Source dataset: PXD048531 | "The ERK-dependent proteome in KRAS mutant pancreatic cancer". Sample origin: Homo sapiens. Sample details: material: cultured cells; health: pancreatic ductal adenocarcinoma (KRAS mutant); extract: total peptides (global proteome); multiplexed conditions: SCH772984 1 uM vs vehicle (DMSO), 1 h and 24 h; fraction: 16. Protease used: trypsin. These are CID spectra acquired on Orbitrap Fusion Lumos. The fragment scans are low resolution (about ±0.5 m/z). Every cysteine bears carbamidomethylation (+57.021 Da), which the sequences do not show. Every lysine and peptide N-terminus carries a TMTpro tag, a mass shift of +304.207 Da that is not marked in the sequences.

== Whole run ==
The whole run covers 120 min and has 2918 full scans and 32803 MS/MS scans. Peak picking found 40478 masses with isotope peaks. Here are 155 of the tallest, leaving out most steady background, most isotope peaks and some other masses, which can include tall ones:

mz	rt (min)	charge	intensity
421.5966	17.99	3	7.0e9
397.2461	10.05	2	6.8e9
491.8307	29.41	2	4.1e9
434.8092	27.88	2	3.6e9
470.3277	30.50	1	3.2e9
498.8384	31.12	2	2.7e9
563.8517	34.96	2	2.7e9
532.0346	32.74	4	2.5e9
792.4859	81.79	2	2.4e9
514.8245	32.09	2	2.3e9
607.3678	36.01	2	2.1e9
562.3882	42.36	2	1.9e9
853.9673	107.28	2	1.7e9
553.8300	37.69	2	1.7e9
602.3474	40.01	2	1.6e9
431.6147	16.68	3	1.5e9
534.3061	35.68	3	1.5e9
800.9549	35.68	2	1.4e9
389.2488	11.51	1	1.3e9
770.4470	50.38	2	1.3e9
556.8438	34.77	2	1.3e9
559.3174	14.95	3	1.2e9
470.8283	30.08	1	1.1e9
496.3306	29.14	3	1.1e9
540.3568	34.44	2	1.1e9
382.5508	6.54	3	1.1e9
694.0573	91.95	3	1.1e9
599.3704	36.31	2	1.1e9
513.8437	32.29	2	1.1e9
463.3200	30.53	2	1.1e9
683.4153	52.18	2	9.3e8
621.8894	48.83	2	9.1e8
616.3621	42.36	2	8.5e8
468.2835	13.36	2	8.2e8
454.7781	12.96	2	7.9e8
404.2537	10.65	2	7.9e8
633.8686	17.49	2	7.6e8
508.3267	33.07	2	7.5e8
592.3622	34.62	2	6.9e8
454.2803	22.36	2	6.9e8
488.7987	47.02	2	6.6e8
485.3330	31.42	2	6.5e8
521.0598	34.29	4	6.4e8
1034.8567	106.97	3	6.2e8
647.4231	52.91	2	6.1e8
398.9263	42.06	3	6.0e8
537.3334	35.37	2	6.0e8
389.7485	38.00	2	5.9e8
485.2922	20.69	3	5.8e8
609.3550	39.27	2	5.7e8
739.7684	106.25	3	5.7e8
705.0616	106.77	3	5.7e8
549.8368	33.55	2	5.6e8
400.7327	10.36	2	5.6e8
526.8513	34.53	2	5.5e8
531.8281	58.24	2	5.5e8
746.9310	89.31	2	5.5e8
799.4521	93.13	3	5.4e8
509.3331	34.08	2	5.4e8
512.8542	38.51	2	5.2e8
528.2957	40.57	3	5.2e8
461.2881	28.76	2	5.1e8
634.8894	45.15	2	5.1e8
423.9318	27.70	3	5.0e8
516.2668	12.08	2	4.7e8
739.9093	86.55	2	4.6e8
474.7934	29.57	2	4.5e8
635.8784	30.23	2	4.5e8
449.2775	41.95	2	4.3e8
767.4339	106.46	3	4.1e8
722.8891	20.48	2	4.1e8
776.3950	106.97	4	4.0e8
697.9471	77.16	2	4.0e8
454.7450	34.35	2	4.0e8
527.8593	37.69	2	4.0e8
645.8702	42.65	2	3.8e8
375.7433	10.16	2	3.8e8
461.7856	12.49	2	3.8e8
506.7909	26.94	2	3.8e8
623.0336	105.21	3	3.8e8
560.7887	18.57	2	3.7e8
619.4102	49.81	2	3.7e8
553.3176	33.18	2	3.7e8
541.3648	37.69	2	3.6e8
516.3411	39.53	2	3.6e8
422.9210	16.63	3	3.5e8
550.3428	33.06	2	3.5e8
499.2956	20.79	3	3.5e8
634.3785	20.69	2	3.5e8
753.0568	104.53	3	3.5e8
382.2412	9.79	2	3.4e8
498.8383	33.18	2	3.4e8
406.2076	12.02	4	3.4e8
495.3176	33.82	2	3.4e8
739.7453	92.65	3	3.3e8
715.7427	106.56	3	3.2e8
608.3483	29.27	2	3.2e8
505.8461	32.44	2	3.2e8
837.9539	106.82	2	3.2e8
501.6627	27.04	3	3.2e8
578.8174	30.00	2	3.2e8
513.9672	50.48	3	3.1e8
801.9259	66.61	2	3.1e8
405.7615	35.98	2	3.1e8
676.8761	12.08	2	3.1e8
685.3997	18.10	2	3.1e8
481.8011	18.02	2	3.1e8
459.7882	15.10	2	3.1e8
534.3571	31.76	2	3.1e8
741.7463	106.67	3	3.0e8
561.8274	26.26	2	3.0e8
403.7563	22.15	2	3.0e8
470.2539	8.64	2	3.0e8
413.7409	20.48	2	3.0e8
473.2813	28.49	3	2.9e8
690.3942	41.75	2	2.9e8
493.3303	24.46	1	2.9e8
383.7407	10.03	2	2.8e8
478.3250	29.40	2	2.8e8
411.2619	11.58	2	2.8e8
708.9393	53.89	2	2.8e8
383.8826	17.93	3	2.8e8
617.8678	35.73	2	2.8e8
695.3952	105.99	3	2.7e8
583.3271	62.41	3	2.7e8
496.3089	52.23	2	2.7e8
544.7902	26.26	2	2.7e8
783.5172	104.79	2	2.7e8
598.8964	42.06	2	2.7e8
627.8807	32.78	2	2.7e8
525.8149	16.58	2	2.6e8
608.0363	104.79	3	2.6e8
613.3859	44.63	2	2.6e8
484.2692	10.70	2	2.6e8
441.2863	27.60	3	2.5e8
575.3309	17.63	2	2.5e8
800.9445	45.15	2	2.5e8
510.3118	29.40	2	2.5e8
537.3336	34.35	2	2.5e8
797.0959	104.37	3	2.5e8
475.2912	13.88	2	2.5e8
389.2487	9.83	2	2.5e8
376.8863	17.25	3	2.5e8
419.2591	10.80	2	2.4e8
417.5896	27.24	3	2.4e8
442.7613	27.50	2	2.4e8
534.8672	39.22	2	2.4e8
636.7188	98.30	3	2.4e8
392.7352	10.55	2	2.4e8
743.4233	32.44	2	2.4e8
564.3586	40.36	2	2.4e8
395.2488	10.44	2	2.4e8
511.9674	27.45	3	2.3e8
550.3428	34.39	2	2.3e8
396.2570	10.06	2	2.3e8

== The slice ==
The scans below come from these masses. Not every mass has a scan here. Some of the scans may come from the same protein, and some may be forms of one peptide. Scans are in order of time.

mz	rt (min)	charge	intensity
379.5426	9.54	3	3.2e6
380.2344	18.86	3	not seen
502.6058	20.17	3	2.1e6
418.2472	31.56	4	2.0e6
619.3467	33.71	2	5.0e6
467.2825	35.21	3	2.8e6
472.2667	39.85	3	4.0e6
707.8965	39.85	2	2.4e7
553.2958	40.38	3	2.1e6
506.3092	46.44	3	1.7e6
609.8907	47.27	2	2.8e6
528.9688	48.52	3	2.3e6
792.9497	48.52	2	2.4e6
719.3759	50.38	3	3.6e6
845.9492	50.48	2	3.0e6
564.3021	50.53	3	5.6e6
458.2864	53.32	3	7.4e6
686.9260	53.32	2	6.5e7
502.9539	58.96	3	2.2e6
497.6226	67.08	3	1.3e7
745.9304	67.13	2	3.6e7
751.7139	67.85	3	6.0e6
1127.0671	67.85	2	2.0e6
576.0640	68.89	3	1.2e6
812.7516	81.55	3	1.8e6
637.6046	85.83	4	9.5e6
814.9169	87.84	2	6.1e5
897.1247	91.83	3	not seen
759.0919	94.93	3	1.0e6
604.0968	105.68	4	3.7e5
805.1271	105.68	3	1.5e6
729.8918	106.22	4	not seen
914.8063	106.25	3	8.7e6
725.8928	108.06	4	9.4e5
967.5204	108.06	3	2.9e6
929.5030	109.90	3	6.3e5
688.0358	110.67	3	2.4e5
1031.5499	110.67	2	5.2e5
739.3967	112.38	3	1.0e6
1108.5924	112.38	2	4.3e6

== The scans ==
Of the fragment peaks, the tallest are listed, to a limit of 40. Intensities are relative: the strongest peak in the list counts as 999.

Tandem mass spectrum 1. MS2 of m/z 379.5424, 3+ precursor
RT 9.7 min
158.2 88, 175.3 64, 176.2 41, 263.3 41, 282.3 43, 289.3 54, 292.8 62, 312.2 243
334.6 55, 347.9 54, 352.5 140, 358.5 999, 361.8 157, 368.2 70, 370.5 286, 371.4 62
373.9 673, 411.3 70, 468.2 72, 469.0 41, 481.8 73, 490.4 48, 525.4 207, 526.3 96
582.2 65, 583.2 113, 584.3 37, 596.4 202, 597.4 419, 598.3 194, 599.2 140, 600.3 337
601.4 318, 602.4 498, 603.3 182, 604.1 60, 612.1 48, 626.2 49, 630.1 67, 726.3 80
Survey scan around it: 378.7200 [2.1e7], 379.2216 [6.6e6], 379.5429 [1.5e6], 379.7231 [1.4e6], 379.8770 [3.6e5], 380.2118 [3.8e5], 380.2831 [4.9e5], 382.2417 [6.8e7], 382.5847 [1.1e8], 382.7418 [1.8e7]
Peptide call: YGSNVHR - very strong
From: Neurabin-2 (PPP1R9B, Q96SB3)
Assigned peaks:
mz,ion
175.3,y1+
312.2,y2+
411.3,y3+
468.2,b1+
726.3,b4+
481.8,b6++
158.2,y1-NH3+
525.4,b2+ or y4+
373.9,prec-H2O+++

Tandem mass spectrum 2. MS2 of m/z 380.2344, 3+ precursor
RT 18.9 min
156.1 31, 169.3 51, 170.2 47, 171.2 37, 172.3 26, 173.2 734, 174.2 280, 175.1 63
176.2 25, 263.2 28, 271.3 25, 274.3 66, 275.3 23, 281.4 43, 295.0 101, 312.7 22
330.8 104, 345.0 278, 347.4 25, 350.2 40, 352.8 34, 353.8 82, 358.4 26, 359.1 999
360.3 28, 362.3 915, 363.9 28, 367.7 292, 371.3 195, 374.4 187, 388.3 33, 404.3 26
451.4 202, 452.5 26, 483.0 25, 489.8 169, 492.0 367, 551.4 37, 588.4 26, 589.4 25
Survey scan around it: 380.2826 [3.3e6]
Peptide call: GQVVLYR - moderate
From: Protogenin (PRTG, Q2VWP7), if the peptide is right
Assigned peaks:
mz,ion
451.4,y3+
362.3,b1+
345.0,b4++
374.4,prec-H2O+++
452.5,y3+ 13C

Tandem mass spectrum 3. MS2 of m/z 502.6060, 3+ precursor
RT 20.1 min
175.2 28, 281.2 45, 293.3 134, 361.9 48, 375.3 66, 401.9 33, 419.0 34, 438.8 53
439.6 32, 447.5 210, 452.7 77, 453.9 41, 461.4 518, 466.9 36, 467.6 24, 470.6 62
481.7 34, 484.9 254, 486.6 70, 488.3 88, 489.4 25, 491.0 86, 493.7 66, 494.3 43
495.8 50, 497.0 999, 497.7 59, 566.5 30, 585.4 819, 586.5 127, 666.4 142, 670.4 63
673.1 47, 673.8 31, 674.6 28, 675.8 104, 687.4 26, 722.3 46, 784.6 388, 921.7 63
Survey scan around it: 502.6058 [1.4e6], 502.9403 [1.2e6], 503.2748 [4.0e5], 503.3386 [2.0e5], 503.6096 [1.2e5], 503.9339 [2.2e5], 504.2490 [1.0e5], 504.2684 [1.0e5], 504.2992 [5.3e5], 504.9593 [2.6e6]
Peptide call: TTYNHPLAER - very strong
From: Protein CLEC16A (CLEC16A, Q2KHT3)
Assigned peaks:
mz,ion
175.2,y1+
375.3,y3+
488.3,y4+
585.4,y5+
293.3,y5++
419.0,y7++
670.4,b3+
784.6,b4+
921.7,b5+
461.4,b5++
566.5,b7++
666.4,b9++
497.0,prec-H2O+++
586.5,y5+ 13C

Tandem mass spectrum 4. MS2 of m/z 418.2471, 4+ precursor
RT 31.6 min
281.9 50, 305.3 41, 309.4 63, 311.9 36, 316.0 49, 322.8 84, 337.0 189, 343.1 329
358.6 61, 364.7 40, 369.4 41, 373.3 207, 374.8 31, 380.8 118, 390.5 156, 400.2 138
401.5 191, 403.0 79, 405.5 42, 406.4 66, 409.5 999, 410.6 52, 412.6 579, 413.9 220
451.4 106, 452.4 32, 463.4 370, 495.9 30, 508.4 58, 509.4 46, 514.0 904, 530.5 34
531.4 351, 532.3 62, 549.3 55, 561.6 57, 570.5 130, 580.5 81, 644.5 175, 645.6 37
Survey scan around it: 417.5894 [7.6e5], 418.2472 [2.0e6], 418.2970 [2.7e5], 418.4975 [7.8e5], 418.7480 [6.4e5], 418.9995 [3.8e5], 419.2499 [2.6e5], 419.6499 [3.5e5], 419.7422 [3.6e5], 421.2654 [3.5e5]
Peptide call: ILITTSDRPHGR - strong
From: Ribosome production factor 1 (RPF1, Q9H9Y2)
Assigned peaks:
mz,ion
412.6,y7++
463.4,y8++
514.0,y9++
343.1,y9+++
570.5,y10++
380.8,y10+++
531.4,b2+
644.5,b3+
413.9,prec-H2O++++
532.3,b2+ 13C
645.6,b3+ 13C

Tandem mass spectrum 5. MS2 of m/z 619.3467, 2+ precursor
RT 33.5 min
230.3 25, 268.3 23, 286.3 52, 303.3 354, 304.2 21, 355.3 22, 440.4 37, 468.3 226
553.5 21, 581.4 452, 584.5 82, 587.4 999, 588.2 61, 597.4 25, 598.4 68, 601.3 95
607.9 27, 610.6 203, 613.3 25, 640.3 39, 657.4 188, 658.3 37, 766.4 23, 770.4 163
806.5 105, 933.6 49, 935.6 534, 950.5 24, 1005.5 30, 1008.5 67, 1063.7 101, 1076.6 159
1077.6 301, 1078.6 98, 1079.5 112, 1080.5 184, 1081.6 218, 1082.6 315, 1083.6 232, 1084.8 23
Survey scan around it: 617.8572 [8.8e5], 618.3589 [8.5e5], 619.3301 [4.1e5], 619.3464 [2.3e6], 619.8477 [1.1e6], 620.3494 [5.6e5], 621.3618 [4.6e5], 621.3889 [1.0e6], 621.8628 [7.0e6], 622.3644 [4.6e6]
Peptide call: YLPQEQR - very strong
From: Wings apart-like protein homolog (WAPL, Q7Z5K2)
Assigned peaks:
mz,ion
303.3,y2+
657.4,y5+
770.4,y6+
468.3,b1+
581.4,b2+
806.5,b4+
935.6,b5+
1063.7,b6+
286.3,y2-NH3+
640.3,y5-NH3+
440.4,a1+
553.5,a2+
610.6,prec-H2O++
658.3,y5+ 13C

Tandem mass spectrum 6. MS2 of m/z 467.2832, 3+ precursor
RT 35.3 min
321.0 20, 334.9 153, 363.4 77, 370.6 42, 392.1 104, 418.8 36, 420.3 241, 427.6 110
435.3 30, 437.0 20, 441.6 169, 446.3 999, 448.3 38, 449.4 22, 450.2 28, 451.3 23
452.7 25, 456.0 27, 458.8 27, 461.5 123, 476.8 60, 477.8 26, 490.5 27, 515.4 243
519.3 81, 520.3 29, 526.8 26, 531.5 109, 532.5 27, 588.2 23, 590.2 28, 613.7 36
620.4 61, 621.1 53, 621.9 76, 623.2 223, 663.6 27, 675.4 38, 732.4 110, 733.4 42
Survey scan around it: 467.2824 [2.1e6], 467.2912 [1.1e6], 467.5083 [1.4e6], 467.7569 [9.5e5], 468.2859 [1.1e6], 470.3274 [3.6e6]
Peptide call: LLHGGVAVSSR - very strong
From: Phosphatidylinositol 4-kinase beta (PI4KB, Q9UBF8)
Assigned peaks:
mz,ion
448.3,y4+
519.3,y5+
675.4,y7+
732.4,y8+
435.3,y9++
531.5,b2+
334.9,b3++
392.1,b5++
441.6,b6++
461.5,prec-H2O+++
520.3,y5+ 13C
532.5,b2+ 13C
733.4,y8+ 13C

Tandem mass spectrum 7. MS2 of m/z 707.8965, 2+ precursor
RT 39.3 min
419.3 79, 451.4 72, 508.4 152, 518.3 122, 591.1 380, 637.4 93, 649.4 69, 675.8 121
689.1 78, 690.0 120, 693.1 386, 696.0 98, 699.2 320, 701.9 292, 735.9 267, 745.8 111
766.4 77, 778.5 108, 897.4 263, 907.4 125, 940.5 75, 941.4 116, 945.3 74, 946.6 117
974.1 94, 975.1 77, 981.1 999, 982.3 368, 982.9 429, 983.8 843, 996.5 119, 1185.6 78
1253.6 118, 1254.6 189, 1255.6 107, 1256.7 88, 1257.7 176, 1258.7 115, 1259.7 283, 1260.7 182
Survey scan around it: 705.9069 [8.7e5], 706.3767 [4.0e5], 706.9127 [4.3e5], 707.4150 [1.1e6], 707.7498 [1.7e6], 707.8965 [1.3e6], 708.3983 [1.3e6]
Peptide call: NVMEEGK - very strong
From: Coatomer subunit beta' (COPB2, P35606)
Assigned peaks:
mz,ion
451.4,y1+
508.4,y2+
637.4,y3+
766.4,y4+
897.4,y5+
996.5,y6+
419.3,b1+
518.3,b2+
649.4,b3+
778.5,b4+
907.4,b5+
699.2,prec-H2O++

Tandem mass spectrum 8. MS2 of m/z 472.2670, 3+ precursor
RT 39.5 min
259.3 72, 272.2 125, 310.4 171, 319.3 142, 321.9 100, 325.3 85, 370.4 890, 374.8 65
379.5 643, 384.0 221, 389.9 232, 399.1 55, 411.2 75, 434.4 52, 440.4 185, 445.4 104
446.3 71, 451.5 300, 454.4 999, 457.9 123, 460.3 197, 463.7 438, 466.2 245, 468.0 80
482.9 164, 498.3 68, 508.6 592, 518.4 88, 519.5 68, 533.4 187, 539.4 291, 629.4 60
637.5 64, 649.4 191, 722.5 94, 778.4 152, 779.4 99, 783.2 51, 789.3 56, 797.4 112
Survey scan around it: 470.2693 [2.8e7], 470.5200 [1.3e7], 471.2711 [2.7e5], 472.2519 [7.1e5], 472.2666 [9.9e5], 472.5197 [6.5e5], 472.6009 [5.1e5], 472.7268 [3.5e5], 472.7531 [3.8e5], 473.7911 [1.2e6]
Same neutral mass as scan 7, in a different charge state and at about the same time. The peaks in common include that scan's b2+, b3+, b4+, y1+, y2+ and y3+.
Peptide call: NVMEEGK - very strong
From: Coatomer subunit beta' (COPB2, P35606)
Assigned peaks:
mz,ion
451.5,y1+
508.6,y2+
637.5,y3+
319.3,y3++
384.0,y4++
518.4,b2+
649.4,b3+
778.4,b4+
389.9,b4++
454.4,b5++
482.9,b6++
434.4,y1-NH3+
374.8,y4-H2O++
440.4,y5-H2O++
445.4,b5-H2O++
779.4,b4+ 13C

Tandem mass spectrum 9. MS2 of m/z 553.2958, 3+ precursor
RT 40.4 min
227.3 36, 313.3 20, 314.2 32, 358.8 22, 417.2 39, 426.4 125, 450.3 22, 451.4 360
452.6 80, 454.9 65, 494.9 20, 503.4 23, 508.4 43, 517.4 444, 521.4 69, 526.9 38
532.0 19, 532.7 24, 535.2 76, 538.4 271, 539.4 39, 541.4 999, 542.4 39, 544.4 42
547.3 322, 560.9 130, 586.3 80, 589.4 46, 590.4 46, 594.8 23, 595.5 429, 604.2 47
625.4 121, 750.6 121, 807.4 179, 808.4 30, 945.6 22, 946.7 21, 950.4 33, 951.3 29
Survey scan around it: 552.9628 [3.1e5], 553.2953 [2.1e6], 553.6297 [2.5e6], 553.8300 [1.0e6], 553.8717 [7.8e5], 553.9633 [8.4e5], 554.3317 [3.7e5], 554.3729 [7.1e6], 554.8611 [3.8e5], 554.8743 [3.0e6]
Peptide call: not identified

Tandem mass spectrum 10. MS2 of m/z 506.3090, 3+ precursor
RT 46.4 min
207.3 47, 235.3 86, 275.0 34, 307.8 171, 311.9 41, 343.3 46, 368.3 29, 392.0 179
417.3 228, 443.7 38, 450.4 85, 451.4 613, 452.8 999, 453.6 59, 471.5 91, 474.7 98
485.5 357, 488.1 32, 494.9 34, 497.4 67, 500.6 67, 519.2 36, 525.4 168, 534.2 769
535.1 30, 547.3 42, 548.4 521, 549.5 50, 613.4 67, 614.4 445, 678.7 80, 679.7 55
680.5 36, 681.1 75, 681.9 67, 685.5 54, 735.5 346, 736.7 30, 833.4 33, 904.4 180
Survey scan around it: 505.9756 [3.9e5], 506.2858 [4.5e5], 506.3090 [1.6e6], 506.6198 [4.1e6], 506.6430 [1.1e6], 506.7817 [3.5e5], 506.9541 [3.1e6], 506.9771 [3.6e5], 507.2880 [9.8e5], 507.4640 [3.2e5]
Peptide call: GYPLPHPK - very strong
From: Protein PRRC2B (PRRC2B, Q5JSZ5)
Assigned peaks:
mz,ion
451.4,y1+
548.4,y2+
685.5,y3+
343.3,y3++
392.0,y4++
525.4,b2+
735.5,b4+
368.3,b4++
485.5,b6++
534.2,b7++
549.5,y2+ 13C

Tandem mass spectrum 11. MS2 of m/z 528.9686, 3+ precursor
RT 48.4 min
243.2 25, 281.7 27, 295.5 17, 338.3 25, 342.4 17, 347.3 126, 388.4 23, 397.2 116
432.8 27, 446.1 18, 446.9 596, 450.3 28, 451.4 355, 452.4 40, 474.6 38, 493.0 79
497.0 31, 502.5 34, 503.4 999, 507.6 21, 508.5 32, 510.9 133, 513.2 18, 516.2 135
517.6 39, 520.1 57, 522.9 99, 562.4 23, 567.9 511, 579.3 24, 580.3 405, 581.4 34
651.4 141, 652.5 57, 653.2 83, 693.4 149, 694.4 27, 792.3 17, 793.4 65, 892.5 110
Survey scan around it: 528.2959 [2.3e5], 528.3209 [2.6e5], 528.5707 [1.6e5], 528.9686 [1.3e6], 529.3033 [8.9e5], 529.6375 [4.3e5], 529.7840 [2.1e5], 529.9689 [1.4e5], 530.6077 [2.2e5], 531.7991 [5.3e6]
Peptide call: ACQEVLEK - strong
From: Phosphatidylinositol 4-kinase beta (PI4KB, Q9UBF8)
Assigned peaks:
mz,ion
451.4,y1+
580.3,y2+
693.4,y3+
347.3,y3++
793.4,b4+
892.5,b5+
446.9,b5++
503.4,b6++
567.9,b7++
562.4,y2-H2O+
516.2,y6-H2O++
397.2,b4++ or y4++
452.4,y1+ 13C
581.4,y2+ 13C
694.4,y3+ 13C

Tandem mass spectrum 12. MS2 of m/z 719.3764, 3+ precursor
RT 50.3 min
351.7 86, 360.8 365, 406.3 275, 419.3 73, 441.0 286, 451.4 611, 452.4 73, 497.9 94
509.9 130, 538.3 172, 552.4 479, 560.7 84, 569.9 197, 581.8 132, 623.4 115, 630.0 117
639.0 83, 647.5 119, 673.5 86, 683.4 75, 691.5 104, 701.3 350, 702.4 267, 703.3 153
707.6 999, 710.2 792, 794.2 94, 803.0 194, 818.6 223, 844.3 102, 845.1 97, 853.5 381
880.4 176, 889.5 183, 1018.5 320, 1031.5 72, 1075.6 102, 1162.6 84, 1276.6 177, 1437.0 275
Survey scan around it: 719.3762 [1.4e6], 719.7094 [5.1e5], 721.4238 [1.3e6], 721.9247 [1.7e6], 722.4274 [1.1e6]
Peptide call: TPSLDAEGSNCPATK - very strong
From: Agrin (AGRN, O00468)
Assigned peaks:
mz,ion
451.4,y1+
552.4,y2+
623.4,y3+
360.8,y4++
880.4,y5+
441.0,y5++
497.9,y6++
569.9,y8++
406.3,b1+
889.5,b6+
1018.5,b7+
509.9,b7++
1075.6,b8+
538.3,b8++
1162.6,b9+
581.8,b9++
1276.6,b10+
639.0,b10++
803.0,b13++
853.5,b14++
630.0,b10-H2O++
710.2,b11-H2O++
844.3,b14-H2O++
818.6,b5+ or y13-H2O++
452.4,y1+ 13C

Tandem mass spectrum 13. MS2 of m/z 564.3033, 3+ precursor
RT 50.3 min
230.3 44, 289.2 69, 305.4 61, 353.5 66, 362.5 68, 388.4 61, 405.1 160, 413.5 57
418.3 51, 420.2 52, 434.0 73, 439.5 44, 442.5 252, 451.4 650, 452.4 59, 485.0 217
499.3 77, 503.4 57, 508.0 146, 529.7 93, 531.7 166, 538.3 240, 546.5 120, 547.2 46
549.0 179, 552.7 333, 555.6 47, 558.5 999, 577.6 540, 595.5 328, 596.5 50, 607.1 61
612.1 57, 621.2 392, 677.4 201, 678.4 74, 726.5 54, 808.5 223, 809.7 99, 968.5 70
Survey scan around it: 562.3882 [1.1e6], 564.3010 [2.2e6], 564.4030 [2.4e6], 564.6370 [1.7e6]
Peptide call: CVIMCQGSK - very strong
From: U5 small nuclear ribonucleoprotein 200 kDa helicase (SNRNP200, O75643)
Assigned peaks:
mz,ion
451.4,y1+
538.3,y2+
595.5,y3+
362.5,y4++
442.5,y5++
508.0,y6++
677.4,b3+
808.5,b4+
405.1,b4++
968.5,b5+
485.0,b5++
549.0,b6++
577.6,b7++
621.2,b8++
558.5,prec-H2O+++
452.4,y1+ 13C
596.5,y3+ 13C
678.4,b3+ 13C

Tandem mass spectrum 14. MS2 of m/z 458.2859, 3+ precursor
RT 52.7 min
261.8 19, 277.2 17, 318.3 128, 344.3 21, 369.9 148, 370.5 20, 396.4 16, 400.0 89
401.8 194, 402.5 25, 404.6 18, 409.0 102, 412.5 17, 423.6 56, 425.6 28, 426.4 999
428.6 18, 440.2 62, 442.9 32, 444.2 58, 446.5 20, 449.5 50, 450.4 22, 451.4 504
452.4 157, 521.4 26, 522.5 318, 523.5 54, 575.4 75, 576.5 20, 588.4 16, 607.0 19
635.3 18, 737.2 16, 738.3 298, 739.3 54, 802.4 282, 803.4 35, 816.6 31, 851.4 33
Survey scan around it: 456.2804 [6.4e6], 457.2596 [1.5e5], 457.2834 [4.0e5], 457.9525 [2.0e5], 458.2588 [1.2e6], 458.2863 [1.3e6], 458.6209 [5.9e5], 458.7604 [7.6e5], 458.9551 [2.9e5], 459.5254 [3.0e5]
Peptide call: NGVYLAK - very strong
From: Ras GTPase-activating-like protein IQGAP1 (IQGAP1, P46940) (or a close relative)
Assigned peaks:
mz,ion
451.4,y1+
522.5,y2+
318.3,y3++
400.0,y4++
449.5,y5++
575.4,b3+
738.3,b4+
369.9,b4++
851.4,b5+
426.4,b5++
452.4,y1+ 13C
523.5,y2+ 13C
576.5,b3+ 13C
739.3,b4+ 13C

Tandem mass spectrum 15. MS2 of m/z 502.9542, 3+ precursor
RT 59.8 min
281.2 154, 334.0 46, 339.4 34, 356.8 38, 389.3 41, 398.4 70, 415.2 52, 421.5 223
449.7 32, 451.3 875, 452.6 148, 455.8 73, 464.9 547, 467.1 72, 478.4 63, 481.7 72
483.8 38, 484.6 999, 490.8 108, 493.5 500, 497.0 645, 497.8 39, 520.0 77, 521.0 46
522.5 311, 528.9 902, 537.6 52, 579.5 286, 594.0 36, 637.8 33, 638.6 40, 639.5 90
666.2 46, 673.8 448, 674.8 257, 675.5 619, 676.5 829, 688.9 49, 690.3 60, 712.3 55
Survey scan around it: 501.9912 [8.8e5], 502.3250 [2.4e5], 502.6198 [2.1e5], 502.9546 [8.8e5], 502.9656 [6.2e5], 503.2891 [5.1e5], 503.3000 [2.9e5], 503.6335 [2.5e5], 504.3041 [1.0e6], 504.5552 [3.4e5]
Peptide call: FIM(ox)ESGAK - very strong
From: Small ribosomal subunit protein uS3 (RPS3, P23396)
Assigned peaks:
mz,ion
451.3,y1+
522.5,y2+
579.5,y3+
334.0,y4++
398.4,y5++
452.6,b1+
421.5,b4++
464.9,b5++
493.5,b6++
484.6,b6-H2O++
497.0,prec-H2O+++

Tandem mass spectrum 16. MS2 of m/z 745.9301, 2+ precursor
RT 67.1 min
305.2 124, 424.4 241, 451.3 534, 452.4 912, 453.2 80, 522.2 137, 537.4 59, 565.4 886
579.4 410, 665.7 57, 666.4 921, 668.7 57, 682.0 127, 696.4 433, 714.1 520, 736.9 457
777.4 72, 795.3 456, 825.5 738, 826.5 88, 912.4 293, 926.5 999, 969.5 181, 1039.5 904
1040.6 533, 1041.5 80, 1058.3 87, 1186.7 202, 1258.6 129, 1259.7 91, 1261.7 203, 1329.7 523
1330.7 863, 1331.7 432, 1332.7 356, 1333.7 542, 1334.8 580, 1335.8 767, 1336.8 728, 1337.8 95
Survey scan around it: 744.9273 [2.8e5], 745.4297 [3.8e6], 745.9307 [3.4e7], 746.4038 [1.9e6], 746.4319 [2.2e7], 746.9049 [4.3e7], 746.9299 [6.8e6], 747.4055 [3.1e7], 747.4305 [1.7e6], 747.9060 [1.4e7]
Compared with scan 15, the neutral mass is about 16.00 Da lighter. Shared peaks include that scan's b1+, y1+, y2+ and y3+.
Peptide call: FIMESGAK - very strong
From: Small ribosomal subunit protein uS3 (RPS3, P23396)
Assigned peaks:
mz,ion
451.3,y1+
522.2,y2+
579.4,y3+
666.4,y4+
795.3,y5+
926.5,y6+
1039.5,y7+
452.4,b1+
565.4,b2+
696.4,b3+
825.5,b4+
912.4,b5+
969.5,b6+
777.4,y5-H2O+
424.4,a1+
537.4,a2+
736.9,prec-H2O++
453.2,b1+ 13C
826.5,b4+ 13C

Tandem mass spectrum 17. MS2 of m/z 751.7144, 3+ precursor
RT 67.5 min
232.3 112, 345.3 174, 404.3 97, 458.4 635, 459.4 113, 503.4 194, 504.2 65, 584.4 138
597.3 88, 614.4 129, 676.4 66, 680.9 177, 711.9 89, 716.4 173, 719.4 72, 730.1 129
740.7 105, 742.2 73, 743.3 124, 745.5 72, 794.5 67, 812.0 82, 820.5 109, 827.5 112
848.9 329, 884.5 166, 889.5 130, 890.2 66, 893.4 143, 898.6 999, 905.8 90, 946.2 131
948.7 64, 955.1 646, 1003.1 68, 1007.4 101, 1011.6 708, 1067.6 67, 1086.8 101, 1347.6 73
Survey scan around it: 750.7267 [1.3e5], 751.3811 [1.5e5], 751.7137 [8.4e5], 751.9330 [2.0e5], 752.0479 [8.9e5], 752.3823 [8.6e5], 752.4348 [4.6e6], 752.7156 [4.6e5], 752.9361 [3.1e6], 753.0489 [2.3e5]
Peptide call: VVSGM(ox)VNCNDDQGVLLGR - very strong
From: Protein-glutamine gamma-glutamyltransferase 2 (TGM2, P21980)
Assigned peaks:
mz,ion
232.3,y2+
345.3,y3+
458.4,y4+
614.4,y6+
680.9,y12++
404.3,b1+
503.4,b2+
794.5,b5+
584.4,b8++
820.5,b12++
848.9,b13++
898.6,b14++
955.1,b15++
1011.6,b16++
597.3,y6-NH3+
889.5,b14-H2O++
946.2,b15-H2O++
459.4,y4+ 13C

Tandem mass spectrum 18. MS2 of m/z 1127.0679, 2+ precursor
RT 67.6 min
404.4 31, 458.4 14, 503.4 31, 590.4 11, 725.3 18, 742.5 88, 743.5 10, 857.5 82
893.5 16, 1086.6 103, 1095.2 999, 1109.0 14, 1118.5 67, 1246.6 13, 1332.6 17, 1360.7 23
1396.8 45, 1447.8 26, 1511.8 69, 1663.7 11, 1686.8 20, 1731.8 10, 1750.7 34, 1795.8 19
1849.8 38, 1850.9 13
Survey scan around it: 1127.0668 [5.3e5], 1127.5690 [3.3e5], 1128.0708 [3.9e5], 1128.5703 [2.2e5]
Same neutral mass as scan 17, in a different charge state and at about the same time. Shared peaks include scan 17's b1+, b2+ and y4+.
Peptide call: VVSGM(ox)VNCNDDQGVLLGR - very strong
From: Protein-glutamine gamma-glutamyltransferase 2 (TGM2, P21980)
Assigned peaks:
mz,ion
458.4,y4+
742.5,y7+
857.5,y8+
1086.6,y10+
1246.6,y11+
1360.7,y12+
1750.7,y16+
1849.8,y17+
404.4,b1+
503.4,b2+
590.4,b3+
1396.8,b10+
1511.8,b11+
1795.8,b14+
743.5,y7+ 13C
1850.9,y17+ 13C

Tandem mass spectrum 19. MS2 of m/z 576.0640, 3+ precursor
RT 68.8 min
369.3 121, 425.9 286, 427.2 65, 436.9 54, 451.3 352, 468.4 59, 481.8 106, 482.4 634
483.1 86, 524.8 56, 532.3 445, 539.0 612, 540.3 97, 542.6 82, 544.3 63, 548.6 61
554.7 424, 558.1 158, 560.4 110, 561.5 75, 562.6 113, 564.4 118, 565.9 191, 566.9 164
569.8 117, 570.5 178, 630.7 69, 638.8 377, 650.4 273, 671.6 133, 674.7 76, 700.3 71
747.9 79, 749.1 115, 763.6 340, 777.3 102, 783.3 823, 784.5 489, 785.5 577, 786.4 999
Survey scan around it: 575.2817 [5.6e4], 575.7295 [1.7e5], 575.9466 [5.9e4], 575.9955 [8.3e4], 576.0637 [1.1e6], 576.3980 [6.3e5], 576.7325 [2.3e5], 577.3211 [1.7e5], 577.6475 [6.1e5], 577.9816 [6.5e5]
Peptide call: KLILAQK - strong
From: WD repeat and HMG-box DNA-binding protein 1 (WDHD1, O75717)
Assigned peaks:
mz,ion
451.3,y1+
650.4,y3+
763.6,y4+
369.3,b1++
425.9,b2++
482.4,b3++
539.0,b4++
638.8,b6++

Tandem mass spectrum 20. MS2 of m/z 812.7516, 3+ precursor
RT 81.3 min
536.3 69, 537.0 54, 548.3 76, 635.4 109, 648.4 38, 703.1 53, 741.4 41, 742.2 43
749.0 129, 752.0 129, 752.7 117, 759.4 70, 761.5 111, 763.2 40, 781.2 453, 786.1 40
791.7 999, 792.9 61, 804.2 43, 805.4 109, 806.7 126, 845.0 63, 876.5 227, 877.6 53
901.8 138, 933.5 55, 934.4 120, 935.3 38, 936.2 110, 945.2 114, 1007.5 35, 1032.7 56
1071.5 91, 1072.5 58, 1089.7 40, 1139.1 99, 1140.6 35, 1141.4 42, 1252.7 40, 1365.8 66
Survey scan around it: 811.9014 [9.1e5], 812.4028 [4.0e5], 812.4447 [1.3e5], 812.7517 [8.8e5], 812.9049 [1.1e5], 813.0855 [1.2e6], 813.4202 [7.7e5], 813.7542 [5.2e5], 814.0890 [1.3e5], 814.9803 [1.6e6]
Peptide call: ETLLN(deam)GVGYLHEGLSPM(ox)ER - very strong
From: U5 small nuclear ribonucleoprotein 200 kDa helicase (SNRNP200, O75643)
Assigned peaks:
mz,ion
548.3,y4+
635.4,y5+
805.4,y7+
934.4,y8+
1071.5,y9+
536.3,y9++
752.7,y13++
781.2,y14++
648.4,b3+
761.5,b4+
876.5,b5+
933.5,b6+
1032.7,b7+
1089.7,b8+
1252.7,b9+
1365.8,b10+
752.0,b11++
845.0,b13++
901.8,b14++
945.2,b15++
936.2,b15-H2O++
877.6,b5+ 13C
935.3,y8+ 13C

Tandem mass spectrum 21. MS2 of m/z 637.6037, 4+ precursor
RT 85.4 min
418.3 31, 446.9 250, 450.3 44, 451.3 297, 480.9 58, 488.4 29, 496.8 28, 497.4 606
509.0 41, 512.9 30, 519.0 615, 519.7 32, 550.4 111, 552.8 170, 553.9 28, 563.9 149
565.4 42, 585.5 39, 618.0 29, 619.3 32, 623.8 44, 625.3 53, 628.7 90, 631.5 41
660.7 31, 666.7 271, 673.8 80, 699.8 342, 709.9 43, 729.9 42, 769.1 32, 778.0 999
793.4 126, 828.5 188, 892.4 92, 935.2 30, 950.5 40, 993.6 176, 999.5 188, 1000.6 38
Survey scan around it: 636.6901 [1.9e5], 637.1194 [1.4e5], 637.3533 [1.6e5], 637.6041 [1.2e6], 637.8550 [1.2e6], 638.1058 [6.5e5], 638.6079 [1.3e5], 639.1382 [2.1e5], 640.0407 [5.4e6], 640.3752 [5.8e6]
Peptide call: LPYDVTPEQALAHEEVK - very strong
From: Ras GTPase-activating-like protein IQGAP1 (IQGAP1, P46940)
Assigned peaks:
mz,ion
451.3,y1+
550.4,y2+
565.4,y7++
778.0,y11++
519.0,y11+++
828.5,y12++
552.8,y12+++
418.3,b1+
793.4,b4+
892.4,b5+
446.9,b5++
993.6,b6+
709.9,b10++
935.2,b14++
497.4,b6++ or b2-H2O+
999.5,b15++ or y6-NH3+

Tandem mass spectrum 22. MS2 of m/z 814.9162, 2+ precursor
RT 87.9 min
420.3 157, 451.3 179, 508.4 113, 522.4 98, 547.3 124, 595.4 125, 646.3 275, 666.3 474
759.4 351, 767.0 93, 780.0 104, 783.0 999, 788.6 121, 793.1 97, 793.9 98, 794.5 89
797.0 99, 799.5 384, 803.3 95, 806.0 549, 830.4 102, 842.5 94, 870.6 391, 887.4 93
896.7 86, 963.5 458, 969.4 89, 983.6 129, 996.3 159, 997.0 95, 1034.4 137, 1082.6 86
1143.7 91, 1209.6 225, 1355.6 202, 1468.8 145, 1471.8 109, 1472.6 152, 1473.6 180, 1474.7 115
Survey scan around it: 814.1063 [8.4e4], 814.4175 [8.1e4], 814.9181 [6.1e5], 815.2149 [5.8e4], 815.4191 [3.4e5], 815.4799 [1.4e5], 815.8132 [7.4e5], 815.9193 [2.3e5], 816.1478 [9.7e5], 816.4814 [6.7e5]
Peptide call: DMDGFVSGLEVR - moderate
From: Epidermal growth factor receptor substrate 15 (EPS15, P42566), if the peptide is right
Assigned peaks:
mz,ion
759.4,y7+
963.5,y9+
1209.6,y11+
420.3,b1+
666.3,b3+
870.6,b5+
969.4,b6+
1355.6,b10+
842.5,a5+
806.0,prec-H2O++

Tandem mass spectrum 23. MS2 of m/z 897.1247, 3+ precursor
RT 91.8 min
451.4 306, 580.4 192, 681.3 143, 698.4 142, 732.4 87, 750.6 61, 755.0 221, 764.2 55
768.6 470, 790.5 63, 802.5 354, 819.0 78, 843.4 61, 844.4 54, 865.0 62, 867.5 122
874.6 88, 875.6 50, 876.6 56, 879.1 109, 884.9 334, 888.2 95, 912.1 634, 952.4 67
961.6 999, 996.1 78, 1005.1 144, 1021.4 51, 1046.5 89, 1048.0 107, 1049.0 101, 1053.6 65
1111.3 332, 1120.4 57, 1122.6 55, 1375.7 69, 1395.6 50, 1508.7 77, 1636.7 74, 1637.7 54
Peptide call: SGEWQETSGEIQWVSTEK - very strong
From: Wings apart-like protein homolog (WAPL, Q7Z5K2)
Assigned peaks:
mz,ion
451.4,y1+
580.4,y2+
681.3,y3+
768.6,y4+
867.5,y5+
1053.6,y6+
1021.4,b6+
1122.6,b7+
1395.6,b10+
698.4,b10++
1508.7,b11+
755.0,b11++
1636.7,b12+
819.0,b12++
912.1,b13++
961.6,b14++
1005.1,b15++
750.6,y4-H2O+
874.6,b5-H2O+
952.4,b14-H2O++
996.1,b15-H2O++
1046.5,b16-H2O++
1111.3,b17-H2O++
875.6,b5-H2O+ 13C
1637.7,b12+ 13C

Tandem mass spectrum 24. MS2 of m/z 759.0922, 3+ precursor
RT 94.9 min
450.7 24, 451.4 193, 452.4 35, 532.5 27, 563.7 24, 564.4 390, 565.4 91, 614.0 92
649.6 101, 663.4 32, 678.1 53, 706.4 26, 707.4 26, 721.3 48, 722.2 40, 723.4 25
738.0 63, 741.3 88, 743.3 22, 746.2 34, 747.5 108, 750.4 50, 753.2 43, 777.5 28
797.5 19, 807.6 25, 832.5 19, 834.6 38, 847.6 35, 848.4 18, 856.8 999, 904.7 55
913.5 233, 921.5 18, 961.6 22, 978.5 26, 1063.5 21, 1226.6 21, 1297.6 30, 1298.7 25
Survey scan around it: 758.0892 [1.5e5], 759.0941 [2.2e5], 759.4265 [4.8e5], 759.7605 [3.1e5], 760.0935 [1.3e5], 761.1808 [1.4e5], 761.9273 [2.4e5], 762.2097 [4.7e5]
Peptide call: TLVDVCAYAGSGNVLK - very strong
From: 26S proteasome non-ATPase regulatory subunit 2 (PSMD2, Q13200)
Assigned peaks:
mz,ion
451.4,y1+
564.4,y2+
663.4,y3+
777.5,y4+
834.6,y5+
921.5,y6+
978.5,y7+
832.5,b5+
1063.5,b7+
1226.6,b8+
614.0,b8++
1297.6,b9+
649.6,b9++
678.1,b10++
721.3,b11++
856.8,b14++
961.6,y7-NH3+
847.6,b14-H2O++
741.3,b12-H2O++ or b12-NH3++
753.2,prec-H2O+++
452.4,y1+ 13C
565.4,y2+ 13C
1298.7,b9+ 13C

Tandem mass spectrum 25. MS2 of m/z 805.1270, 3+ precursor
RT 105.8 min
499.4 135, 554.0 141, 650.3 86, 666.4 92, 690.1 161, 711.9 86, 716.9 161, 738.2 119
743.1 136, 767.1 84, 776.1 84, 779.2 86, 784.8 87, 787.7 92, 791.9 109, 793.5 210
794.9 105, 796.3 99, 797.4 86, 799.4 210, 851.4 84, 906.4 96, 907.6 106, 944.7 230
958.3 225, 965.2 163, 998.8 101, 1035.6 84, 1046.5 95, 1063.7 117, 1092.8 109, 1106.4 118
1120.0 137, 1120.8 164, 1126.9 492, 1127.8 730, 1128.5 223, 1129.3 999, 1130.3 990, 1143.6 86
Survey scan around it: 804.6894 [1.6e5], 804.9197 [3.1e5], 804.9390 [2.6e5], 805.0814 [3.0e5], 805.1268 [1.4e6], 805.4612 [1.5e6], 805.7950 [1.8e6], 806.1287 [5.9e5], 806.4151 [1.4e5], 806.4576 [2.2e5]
Peptide call: TCQVLEALNVLVNRPNIR - strong
From: Ubiquitin/ISG15-conjugating enzyme E2 L6 (UBE2L6, O14933)
Assigned peaks:
mz,ion
499.4,y4+
690.1,y12++
793.5,b4+
1035.6,b6+
716.9,b10++
958.3,b14++
666.4,a3+
1063.7,b16++ or y9-NH3+
799.4,prec-H2O+++

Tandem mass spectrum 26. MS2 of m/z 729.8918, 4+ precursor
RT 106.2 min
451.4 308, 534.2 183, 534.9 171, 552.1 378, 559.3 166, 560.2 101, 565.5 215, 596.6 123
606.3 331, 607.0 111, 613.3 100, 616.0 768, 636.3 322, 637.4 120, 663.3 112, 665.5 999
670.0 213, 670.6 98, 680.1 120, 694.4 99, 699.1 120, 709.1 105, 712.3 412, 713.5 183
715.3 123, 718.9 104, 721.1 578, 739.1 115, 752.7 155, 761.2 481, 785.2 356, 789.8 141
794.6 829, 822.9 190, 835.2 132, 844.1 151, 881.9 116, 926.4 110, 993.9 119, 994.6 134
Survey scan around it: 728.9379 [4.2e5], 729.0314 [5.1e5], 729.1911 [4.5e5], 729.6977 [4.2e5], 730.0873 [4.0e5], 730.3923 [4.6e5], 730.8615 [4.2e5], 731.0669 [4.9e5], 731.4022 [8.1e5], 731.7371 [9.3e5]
Peptide call: QVLDLEDLVFTQGSHFM(ox)ANK - very strong
From: U5 small nuclear ribonucleoprotein 200 kDa helicase (SNRNP200, O75643)
Assigned peaks:
mz,ion
451.4,y1+
565.5,y2+
636.3,y3+
606.3,y8++
670.6,y9++
721.1,y10++
794.6,y11++
844.1,y12++
739.1,b10++
881.9,b13++
637.4,y3+ 13C

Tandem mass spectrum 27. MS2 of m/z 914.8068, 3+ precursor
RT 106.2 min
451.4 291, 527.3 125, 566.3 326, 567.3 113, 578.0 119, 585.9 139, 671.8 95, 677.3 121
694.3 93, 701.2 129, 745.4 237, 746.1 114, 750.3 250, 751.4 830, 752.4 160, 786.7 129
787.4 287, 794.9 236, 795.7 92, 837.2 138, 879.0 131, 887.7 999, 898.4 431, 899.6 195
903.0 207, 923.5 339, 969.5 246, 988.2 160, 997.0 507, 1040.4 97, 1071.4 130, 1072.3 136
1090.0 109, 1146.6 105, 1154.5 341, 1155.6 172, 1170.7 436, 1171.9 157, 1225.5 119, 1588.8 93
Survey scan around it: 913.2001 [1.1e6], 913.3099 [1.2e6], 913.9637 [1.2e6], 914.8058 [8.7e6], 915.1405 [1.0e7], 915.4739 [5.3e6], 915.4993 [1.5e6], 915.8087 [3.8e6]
Peptide call: M(ox)NLASSFVN(deam)GFVNAAFGQDK - strong
From: 26S proteasome non-ATPase regulatory subunit 2 (PSMD2, Q13200)
Assigned peaks:
mz,ion
451.4,y1+
694.3,y3+
751.4,y4+
898.4,y5+
969.5,y6+
1040.4,y7+
1154.5,y8+
578.0,y8++
701.2,y10++
787.4,y12++
750.3,b4+
837.2,b5+
1071.4,b7+
1170.7,b8+
585.9,b8++
671.8,b10++
745.4,b11++
1588.8,b12+
794.9,b12++
887.7,b14++
677.3,y3-NH3+
566.3,y2+ or b2+
1146.6,b19++ or y19++
752.4,y4+ 13C
899.6,y5+ 13C
1155.6,y8+ 13C

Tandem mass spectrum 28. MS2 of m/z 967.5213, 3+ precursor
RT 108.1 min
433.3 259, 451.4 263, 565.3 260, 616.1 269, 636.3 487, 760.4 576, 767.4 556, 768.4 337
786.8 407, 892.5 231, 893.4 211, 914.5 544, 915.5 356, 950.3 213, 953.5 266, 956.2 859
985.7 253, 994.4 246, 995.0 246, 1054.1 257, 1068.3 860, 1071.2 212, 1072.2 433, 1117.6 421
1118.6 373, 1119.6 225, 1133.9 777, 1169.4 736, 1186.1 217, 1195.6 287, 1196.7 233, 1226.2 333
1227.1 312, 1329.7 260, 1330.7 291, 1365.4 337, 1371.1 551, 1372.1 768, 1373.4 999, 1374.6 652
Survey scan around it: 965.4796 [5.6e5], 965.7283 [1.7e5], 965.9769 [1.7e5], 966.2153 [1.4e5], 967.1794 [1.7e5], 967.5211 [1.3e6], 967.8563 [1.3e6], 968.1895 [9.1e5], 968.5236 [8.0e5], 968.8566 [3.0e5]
Against scan 26, the neutral mass is about 16.00 Da lighter. The peaks in common include scan 26's y1+, y2+ and y3+. Shifted by that mass, divided by the ion's charge: scan 26's y11++ to 786.8.
Peptide call: QVLDLEDLVFTQGSHFMANK - very strong
From: U5 small nuclear ribonucleoprotein 200 kDa helicase (SNRNP200, O75643)
Assigned peaks:
mz,ion
451.4,y1+
565.3,y2+
636.3,y3+
767.4,y4+
914.5,y5+
1195.6,y8+
786.8,y11++
892.5,y13++
950.3,y14++
1071.2,y16++
433.3,b1+
760.4,b4+
1117.6,b7+
616.1,b8++
1329.7,b9+
994.4,b15++
768.4,y4+ 13C
915.5,y5+ 13C
1118.6,b7+ 13C
1196.7,y8+ 13C

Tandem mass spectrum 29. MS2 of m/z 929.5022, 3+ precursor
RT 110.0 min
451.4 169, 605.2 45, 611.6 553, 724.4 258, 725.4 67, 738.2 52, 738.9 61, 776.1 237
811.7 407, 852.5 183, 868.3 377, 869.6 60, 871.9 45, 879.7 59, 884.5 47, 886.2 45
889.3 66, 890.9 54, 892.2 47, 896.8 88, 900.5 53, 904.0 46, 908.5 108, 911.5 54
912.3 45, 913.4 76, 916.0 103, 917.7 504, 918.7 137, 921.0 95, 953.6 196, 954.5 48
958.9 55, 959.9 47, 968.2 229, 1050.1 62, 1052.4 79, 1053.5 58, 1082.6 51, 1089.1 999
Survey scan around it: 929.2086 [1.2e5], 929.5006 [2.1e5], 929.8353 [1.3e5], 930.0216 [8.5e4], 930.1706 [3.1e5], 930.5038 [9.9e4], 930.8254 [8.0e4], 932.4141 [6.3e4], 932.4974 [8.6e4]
Peptide call: M(ox)SSELFTLTYGALVTQLCK - strong
From: Trafficking protein particle complex subunit 3 (TRAPPC3, O43617)
Assigned peaks:
mz,ion
451.4,y1+
611.6,y2+
724.4,y3+
852.5,y4+
953.6,y5+
776.1,b11++
811.7,b12++
917.7,b14++
968.2,b15++
908.5,b14-H2O++
868.3,b13++ or b5+
725.4,y3+ 13C
954.5,y5+ 13C

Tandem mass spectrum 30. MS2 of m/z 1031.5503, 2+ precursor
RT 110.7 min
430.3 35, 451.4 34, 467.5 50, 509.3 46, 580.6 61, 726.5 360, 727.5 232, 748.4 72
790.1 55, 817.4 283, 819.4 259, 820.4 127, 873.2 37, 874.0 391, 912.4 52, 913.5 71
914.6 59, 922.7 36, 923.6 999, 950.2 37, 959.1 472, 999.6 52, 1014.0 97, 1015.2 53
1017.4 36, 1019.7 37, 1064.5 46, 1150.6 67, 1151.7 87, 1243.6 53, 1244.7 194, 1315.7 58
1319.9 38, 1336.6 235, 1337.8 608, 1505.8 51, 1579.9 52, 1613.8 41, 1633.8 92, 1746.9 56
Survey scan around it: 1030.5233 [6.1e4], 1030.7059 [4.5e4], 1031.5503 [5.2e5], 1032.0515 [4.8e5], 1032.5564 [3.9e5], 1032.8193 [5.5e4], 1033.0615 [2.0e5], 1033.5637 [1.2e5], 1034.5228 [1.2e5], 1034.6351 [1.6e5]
Peptide call: DLSQAPFSWPAGALVAQ - strong
From: Putative peptidyl-tRNA hydrolase PTRHD1 (PTRHD1, Q6GMV3)
Assigned peaks:
mz,ion
430.3,y4+
726.5,y8+
912.4,y9+
999.6,y10+
1243.6,y12+
748.4,b4+
819.4,b5+
1150.6,b8+
1336.6,b9+
820.4,b5+ 13C

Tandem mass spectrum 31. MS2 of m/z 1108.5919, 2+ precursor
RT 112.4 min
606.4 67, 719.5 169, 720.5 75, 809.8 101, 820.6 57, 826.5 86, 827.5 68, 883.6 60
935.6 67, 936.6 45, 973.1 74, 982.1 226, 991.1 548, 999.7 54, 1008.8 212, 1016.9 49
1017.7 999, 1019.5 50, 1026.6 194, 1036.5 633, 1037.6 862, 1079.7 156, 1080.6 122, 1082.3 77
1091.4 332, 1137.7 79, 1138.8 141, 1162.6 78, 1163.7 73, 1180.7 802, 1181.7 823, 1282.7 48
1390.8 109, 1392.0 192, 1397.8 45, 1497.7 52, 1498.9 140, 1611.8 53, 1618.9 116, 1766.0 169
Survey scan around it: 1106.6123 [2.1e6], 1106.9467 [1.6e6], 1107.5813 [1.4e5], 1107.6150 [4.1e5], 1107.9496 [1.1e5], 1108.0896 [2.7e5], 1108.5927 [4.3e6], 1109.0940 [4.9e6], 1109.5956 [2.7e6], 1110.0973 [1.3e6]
Peptide call: STLITDGSTPINLFNTAF - strong
From: Major vault protein (MVP, Q14764)
Assigned peaks:
mz,ion
826.5,y7+
1036.5,y9+
1137.7,y10+
1497.7,y14+
606.4,b3+
719.5,b4+
820.6,b5+
935.6,b6+
1079.7,b8+
1180.7,b9+
1390.8,b11+
1019.5,y9-NH3+
1162.6,b9-H2O+
720.5,b4+ 13C
936.6,b6+ 13C
1080.6,b8+ 13C

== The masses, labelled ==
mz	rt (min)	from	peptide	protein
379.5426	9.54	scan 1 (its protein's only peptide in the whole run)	YGSNVHR	PPP1R9B (rests on one peptide)
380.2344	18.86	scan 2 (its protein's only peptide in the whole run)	GQVVLYR (uncertain)	PRTG, if the peptide is right (rests on one peptide)
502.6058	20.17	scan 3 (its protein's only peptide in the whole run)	TTYNHPLAER	CLEC16A (rests on one peptide)
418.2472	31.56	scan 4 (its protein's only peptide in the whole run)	ILITTSDRPHGR	RPF1 (rests on one peptide)
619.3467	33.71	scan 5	YLPQEQR	WAPL
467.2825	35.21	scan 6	LLHGGVAVSSR	PI4KB
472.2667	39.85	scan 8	NVMEEGK	COPB2
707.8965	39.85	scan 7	NVMEEGK	COPB2
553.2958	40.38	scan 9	unknown	-
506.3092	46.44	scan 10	GYPLPHPK	PRRC2B
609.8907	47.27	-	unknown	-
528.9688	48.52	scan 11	ACQEVLEK	PI4KB
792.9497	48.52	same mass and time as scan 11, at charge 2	ACQEVLEK	PI4KB
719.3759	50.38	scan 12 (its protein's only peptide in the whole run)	TPSLDAEGSNCPATK	AGRN (rests on one peptide)
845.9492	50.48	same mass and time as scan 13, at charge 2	CVIMCQGSK	SNRNP200
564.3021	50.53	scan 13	CVIMCQGSK	SNRNP200
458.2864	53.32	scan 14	NGVYLAK	IQGAP1 (or a close relative)
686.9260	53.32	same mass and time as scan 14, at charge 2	NGVYLAK	IQGAP1 (or a close relative)
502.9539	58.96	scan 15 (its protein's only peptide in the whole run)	FIM(ox)ESGAK	RPS3 (rests on one peptide)
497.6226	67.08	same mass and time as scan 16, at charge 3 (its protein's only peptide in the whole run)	FIMESGAK	RPS3 (rests on one peptide)
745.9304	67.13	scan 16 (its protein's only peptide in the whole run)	FIMESGAK	RPS3 (rests on one peptide)
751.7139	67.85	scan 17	VVSGM(ox)VNCNDDQGVLLGR	TGM2
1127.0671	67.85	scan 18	VVSGM(ox)VNCNDDQGVLLGR	TGM2
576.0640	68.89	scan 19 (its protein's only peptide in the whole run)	KLILAQK	WDHD1 (rests on one peptide)
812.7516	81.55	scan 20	ETLLN(deam)GVGYLHEGLSPM(ox)ER	SNRNP200
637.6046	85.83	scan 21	LPYDVTPEQALAHEEVK	IQGAP1
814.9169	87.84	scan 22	DMDGFVSGLEVR (uncertain)	EPS15, if the peptide is right
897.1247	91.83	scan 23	SGEWQETSGEIQWVSTEK	WAPL
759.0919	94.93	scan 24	TLVDVCAYAGSGNVLK	PSMD2
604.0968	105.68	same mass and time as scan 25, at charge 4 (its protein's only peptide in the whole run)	TCQVLEALNVLVNRPNIR	UBE2L6 (rests on one peptide)
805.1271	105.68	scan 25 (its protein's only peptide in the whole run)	TCQVLEALNVLVNRPNIR	UBE2L6 (rests on one peptide)
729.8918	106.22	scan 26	QVLDLEDLVFTQGSHFM(ox)ANK	SNRNP200
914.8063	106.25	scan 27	M(ox)NLASSFVN(deam)GFVNAAFGQDK	PSMD2
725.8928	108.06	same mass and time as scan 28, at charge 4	QVLDLEDLVFTQGSHFMANK	SNRNP200
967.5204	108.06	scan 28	QVLDLEDLVFTQGSHFMANK	SNRNP200
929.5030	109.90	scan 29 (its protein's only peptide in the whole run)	M(ox)SSELFTLTYGALVTQLCK	TRAPPC3 (rests on one peptide)
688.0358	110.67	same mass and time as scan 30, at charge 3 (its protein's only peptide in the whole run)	DLSQAPFSWPAGALVAQ	PTRHD1 (rests on one peptide)
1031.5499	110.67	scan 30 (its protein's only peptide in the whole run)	DLSQAPFSWPAGALVAQ	PTRHD1 (rests on one peptide)
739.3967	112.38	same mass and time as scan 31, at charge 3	STLITDGSTPINLFNTAF	MVP
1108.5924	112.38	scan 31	STLITDGSTPINLFNTAF	MVP

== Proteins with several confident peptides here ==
- Scans 5 and 23: 2 peptides of Wings apart-like protein homolog (WAPL, Q7Z5K2). These scans cover residues 971-977 and 1069-1086 of its 1190 residues.
- Scans 6 and 11: 2 peptides of Phosphatidylinositol 4-kinase beta (PI4KB, Q9UBF8). These scans cover residues 51-58 and 61-71 of its 816 residues.
- Scans 13, 20, 26 and 28: 3 peptides of U5 small nuclear ribonucleoprotein 200 kDa helicase (SNRNP200, O75643). These scans cover residues 407-426, 1611-1629 and 1702-1710 of its 2136 residues.
- Scans 14 and 21: 2 peptides of Ras GTPase-activating-like protein IQGAP1 (IQGAP1, P46940). These scans cover residues 74-80 and 1112-1128 of its 1657 residues. 1 of the peptides could also come from a close relative.
- Scans 24 and 27: 2 peptides of 26S proteasome non-ATPase regulatory subunit 2 (PSMD2, Q13200). These scans cover residues 370-389 and 593-608 of its 908 residues.